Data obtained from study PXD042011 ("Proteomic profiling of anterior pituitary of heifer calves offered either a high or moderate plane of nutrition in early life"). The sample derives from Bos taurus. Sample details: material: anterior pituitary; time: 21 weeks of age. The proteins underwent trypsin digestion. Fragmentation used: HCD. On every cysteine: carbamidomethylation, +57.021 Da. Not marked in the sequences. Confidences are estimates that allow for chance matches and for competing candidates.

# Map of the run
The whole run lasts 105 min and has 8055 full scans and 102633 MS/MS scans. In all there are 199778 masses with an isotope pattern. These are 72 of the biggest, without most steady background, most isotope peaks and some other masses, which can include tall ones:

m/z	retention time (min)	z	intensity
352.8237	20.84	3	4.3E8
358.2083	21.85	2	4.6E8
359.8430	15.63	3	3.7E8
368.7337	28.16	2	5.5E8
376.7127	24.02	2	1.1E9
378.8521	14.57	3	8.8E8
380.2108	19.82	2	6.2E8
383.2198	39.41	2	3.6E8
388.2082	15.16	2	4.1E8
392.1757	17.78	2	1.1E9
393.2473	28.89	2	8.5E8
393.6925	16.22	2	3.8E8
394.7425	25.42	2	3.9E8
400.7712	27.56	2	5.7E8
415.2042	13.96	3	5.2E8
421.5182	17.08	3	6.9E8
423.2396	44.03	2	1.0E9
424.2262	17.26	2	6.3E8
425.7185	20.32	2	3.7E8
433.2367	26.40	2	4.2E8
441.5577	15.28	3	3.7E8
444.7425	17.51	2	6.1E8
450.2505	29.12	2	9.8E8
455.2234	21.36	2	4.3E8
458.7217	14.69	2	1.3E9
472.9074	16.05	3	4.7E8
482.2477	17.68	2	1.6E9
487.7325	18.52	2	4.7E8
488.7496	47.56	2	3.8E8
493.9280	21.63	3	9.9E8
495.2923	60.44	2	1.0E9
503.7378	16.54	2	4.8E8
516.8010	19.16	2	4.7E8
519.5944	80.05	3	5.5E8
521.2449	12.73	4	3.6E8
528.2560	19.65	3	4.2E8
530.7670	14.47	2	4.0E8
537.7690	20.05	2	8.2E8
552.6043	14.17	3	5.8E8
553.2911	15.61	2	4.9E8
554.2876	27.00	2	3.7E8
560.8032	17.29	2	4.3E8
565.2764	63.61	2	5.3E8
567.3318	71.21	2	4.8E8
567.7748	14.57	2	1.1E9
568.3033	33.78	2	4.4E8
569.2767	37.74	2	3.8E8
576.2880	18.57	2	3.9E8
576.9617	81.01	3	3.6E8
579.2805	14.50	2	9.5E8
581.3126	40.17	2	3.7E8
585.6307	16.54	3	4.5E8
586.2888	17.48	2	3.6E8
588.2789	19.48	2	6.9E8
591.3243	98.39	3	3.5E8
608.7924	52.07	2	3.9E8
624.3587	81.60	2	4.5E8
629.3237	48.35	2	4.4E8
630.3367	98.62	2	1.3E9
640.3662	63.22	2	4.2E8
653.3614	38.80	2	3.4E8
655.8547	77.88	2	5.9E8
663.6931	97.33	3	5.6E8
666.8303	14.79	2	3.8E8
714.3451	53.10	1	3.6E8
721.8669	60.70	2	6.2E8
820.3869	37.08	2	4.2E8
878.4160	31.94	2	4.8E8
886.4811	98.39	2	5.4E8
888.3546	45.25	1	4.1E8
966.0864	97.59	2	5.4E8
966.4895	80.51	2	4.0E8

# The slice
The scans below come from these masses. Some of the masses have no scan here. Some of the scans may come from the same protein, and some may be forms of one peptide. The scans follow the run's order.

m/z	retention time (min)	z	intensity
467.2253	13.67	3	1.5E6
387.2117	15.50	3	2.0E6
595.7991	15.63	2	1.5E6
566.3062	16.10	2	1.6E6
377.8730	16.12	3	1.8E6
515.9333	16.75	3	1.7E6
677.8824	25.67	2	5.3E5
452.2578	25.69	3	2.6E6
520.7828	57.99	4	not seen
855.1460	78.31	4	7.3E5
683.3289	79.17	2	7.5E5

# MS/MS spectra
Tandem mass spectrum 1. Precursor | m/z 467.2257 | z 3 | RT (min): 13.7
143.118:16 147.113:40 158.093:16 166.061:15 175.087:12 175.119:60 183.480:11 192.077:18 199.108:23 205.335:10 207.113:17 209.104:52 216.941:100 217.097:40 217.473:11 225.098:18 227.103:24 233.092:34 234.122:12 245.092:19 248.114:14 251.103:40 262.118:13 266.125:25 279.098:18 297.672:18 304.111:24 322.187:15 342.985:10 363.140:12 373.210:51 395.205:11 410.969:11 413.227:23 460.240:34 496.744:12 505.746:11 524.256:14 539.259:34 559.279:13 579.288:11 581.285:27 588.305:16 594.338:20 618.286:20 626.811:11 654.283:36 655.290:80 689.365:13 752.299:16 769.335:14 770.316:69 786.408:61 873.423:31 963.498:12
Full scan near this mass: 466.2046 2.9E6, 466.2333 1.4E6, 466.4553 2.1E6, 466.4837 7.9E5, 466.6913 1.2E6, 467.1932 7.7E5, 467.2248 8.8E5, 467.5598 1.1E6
Sequence: FNGAHSPTQSPEK [almost certain, 99%]
Fragment matches: y_7 (786.408); y_3 (373.210); y_1 (147.113); y_4 (460.240); y_8 (873.423); int GAH (266.125); b_12-18(2+) (618.286); b_2-17 (245.092); y_5 (588.305); b_2 (262.118); y_9-18(2+) (496.744); a_2 (234.122); y_9(2+) (505.746); y_12(2+) (626.811)

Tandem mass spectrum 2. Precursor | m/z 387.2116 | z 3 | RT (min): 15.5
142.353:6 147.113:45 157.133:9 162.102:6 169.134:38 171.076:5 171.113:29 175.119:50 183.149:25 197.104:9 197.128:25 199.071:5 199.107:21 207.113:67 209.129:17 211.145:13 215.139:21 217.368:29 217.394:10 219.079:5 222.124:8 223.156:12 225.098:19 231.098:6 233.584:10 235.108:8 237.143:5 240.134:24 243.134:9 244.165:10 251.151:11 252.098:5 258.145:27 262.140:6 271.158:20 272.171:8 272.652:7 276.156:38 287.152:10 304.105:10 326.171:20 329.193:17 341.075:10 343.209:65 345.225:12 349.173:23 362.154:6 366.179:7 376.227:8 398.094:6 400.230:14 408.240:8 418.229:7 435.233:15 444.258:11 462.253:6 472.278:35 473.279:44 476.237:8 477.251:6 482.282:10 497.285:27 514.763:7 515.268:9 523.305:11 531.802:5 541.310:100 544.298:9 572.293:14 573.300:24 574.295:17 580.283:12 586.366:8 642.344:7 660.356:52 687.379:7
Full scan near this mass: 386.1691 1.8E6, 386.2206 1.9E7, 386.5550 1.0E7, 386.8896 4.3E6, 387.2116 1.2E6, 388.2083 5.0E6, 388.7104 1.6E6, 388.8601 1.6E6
Sequence: LEEKPTISDK [highly likely, 90%]
Fragment matches: y_6 (660.356); y_1 (147.113); y_3 (349.173); a_2 (215.139); y_9-18(2+) 13C (515.268); b_2 (243.134); y_9-18(2+) (514.763); y_6-18 (642.344); y_4 (462.253); y_2 (262.140)

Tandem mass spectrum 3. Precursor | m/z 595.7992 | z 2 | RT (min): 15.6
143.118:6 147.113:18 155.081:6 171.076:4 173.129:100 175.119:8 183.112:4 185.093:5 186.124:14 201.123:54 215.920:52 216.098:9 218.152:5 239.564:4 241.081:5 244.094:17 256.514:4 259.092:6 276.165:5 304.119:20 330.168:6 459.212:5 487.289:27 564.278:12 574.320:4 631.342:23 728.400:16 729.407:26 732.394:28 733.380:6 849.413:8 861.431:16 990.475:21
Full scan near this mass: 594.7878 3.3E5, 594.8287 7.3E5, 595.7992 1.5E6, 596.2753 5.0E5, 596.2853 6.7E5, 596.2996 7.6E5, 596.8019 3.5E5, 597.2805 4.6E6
Sequence: SLEETGSPATAK [almost certain, 99%]
Fragment matches: a_2 (173.129); b_2 (201.123); y_8 (732.394); y_5 (487.289); y_7 (631.342); y_10 (990.475); y_1 (147.113); y_9 (861.431); int EE (259.092); b_3 (330.168); b_4 (459.212); int EE-18 (241.081); int SP (185.093); y_2 (218.152); b_2-18 (183.112); y_6 (574.320)

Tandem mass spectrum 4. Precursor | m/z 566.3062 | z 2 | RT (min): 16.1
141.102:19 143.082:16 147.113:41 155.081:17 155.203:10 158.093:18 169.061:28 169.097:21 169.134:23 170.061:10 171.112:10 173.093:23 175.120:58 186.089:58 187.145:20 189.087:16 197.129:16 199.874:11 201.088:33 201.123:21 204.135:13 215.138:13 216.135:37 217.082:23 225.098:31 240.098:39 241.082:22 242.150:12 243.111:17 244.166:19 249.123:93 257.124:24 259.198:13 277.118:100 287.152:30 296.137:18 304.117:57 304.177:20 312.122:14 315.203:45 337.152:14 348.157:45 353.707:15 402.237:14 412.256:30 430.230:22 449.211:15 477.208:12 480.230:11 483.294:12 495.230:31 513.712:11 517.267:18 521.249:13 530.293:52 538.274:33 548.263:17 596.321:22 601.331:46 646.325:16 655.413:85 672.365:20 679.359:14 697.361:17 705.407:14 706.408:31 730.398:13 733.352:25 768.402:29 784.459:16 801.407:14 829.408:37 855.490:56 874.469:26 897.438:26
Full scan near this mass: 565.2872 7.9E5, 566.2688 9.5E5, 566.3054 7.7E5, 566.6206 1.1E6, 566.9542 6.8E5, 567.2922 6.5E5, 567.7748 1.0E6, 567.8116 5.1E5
Sequence: FEAEPVSKPK [almost certain, 98%]
Fragment matches: b_2 (277.118); a_2 (249.123); y_6 (655.413); y_8 (855.490); int VSK (315.203); b_3 (348.157); y_1 (147.113); int PVSK (412.256); y_2 (244.166); y_7 (784.459)

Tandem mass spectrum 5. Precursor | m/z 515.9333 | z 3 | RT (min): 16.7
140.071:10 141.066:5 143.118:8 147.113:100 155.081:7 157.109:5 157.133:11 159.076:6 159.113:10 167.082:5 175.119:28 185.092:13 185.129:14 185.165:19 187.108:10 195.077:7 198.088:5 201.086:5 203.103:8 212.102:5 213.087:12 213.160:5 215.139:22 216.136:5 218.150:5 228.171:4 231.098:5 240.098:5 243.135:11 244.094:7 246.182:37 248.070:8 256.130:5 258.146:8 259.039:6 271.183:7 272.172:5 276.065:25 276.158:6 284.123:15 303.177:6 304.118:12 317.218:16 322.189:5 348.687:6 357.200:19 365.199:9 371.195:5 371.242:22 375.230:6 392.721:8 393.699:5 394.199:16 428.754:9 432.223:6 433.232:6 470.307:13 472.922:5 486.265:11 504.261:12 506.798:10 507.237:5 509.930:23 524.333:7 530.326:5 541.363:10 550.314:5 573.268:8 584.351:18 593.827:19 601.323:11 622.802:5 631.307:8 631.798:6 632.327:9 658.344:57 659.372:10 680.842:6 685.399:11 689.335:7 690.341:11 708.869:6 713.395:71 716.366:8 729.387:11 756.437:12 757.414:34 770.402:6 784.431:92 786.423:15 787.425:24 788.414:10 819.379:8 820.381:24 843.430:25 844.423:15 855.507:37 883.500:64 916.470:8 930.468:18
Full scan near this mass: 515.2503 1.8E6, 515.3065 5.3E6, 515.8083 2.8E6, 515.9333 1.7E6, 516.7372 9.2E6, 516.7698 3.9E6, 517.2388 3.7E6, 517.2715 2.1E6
Sequence: ETESKDDSLPIRR [almost certain, 99%]
Fragment matches: y_11(2+) (658.344); y_1 (175.119); p-18(3+) (509.930); y_6(2+) (371.242); y_10(2+) (593.827); b_2-18 (213.087); y_8(2+) (486.265); y_4 (541.363); y_7(2+) (428.754); a_2 (203.103); y_4(2+) (271.183); y_4-17 (524.333); y_12(2+) (708.869); y_9(2+) (550.314); y_1-18 (157.109); b_2 (231.098); y_12(3+) (472.922)
Probable second peptide in the scan: VSGGPSLEQR (2+, m/z 515.27): b_2 (187.108); y_2 (303.177); y_3 (432.223); y_6 (729.387); y_8 (843.430); y_9 (930.468)

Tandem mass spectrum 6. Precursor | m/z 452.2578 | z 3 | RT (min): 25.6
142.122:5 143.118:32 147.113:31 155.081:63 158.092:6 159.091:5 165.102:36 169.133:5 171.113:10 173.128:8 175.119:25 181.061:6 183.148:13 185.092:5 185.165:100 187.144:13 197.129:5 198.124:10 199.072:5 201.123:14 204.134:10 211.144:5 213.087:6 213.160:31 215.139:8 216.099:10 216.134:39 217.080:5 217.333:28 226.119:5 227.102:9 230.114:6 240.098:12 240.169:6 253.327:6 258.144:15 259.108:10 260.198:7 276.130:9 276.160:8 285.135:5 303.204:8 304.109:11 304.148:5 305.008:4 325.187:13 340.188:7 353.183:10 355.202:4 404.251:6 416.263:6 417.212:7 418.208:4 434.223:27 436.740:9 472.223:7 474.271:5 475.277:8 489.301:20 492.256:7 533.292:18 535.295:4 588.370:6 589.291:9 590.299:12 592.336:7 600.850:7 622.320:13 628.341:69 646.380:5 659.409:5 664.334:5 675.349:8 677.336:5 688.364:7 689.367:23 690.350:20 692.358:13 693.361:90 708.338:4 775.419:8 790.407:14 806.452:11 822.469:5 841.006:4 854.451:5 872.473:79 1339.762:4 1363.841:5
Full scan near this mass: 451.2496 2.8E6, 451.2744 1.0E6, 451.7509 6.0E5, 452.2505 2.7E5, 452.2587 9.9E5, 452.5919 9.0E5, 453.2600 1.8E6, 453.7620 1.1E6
Sequence: GPISKPELVGTEK [almost certain, 99%]
Fragment matches: y_8 (872.473); b_2 (155.081); y_1 (147.113); y_4 (434.223); y_5 (533.292); y_2-18 (258.144); b_7-17 (692.358); y_8(2+) (436.740); y_2 (276.160); y_7 (775.419); y_11(2+) (600.850); y_11-17(2+) (592.336); int PEL (340.188); a_3 (240.169); y_8-18 (854.451); b_8 (822.469); y_6 (646.380); y_10-18(2+) (535.295); b_4 (355.202)

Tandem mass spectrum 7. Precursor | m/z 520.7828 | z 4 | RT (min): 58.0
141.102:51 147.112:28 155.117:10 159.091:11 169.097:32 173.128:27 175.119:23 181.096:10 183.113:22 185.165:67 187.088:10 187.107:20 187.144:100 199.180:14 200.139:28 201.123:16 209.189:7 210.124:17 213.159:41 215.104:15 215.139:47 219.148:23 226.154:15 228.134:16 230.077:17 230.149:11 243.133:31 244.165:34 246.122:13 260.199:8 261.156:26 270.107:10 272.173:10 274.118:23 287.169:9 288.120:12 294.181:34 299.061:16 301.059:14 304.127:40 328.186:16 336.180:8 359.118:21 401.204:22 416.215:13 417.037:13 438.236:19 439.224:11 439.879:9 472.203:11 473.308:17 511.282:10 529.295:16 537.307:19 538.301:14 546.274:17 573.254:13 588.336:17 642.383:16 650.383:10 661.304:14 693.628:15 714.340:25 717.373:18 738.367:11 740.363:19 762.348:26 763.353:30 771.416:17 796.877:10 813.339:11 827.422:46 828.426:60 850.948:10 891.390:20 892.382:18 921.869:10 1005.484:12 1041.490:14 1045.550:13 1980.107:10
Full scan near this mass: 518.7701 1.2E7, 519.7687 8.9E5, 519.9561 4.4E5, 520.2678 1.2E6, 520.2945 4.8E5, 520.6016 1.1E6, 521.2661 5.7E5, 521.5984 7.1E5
Sequence: APPTLFGHTLGASLEDTKPK [highly likely, 90%]
Fragment matches: a_2 (141.102); y_2 (244.165); b_2 (169.097); y_1 (147.112); y_6 (717.373); y_4 (473.308); y_5 (588.336); y_2-18 (226.154); y_10 (1045.550)

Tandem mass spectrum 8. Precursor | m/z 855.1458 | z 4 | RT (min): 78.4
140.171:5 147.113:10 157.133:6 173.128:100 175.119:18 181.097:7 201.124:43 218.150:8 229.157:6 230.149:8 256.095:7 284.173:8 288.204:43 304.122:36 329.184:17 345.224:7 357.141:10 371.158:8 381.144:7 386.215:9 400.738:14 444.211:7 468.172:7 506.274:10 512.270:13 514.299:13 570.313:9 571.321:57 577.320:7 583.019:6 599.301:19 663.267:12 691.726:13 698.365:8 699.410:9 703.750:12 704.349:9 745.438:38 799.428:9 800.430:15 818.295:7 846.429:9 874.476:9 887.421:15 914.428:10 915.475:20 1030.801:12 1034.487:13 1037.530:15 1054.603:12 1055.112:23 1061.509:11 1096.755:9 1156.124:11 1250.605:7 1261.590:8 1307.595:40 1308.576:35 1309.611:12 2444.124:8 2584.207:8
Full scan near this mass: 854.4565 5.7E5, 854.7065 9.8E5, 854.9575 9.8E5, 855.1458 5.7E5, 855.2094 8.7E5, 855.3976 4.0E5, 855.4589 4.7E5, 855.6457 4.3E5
Sequence: SIQPGSDYYELSDTRESVQEAFDTVSPMHK with an M+1 precursor [highly likely, 90%]
Fragment matches: a_2 (173.128); b_2 (201.124); y_5 (599.301); b_3 (329.184); y_7 13C (800.430); y_4 (512.270); y_9 (1061.509); y_1 (147.113); int PGSD (357.141); y_8 (914.428); y_7 (799.428); y_2 (284.173); y_6 (698.365); y_11 (1261.590); int ESVQ (444.211)

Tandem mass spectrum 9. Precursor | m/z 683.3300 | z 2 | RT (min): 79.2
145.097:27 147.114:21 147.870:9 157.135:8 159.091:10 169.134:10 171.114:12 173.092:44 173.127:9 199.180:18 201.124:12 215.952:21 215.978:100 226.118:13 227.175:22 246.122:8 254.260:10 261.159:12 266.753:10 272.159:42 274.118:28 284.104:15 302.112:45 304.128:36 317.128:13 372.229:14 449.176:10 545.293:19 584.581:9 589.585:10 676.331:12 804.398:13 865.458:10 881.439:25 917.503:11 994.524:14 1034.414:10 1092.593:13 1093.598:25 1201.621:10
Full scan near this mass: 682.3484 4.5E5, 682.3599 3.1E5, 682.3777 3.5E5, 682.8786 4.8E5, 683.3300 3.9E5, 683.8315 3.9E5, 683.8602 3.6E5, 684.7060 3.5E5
Sequence: DWFIQMPTEAK [almost certain, 99%]
Fragment matches: b_2 (302.112); a_2 (274.118); y_1 (147.114); y_5 (545.293); b_2-18 (284.104); y_7 (804.398); y_6 (676.331); y_2-17 (201.124); b_3 (449.176); immonium W (159.091)

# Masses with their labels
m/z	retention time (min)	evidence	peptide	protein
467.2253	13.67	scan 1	FNGAHSPTQSPEK	CD2AP
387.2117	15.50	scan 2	LEEKPTISDK	MAP2
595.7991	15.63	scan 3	SLEETGSPATAK	MAP2
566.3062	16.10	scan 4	FEAEPVSKPK	CD2AP
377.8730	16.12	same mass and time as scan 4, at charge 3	FEAEPVSKPK	CD2AP
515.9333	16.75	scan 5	ETESKDDSLPIRR	CD2AP
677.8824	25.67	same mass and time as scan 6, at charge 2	GPISKPELVGTEK	CD2AP
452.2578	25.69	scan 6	GPISKPELVGTEK	CD2AP
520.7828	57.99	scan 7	APPTLFGHTLGASLEDTKPK	MAP2
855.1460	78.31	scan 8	SIQPGSDYYELSDTRESVQEAFDTVSPMHK with an M+1 precursor	MAP2
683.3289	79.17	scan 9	DWFIQMPTEAK	MAP2

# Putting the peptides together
- Scans 1, 4, 5 and 6: 4 peptides of CD2-associated protein (CD2AP, A0A3Q1N369). These scans cover residues 60-72, 347-359, 439-448 and 507-519 of its 637 residues.
- Scans 2, 3, 7, 8 and 9: 5 peptides of Microtubule-associated protein (MAP2, A0A3Q1NAK9). These scans cover residues 221-240, 264-274, 352-363, 444-453 and 588-617 of its 1867 residues.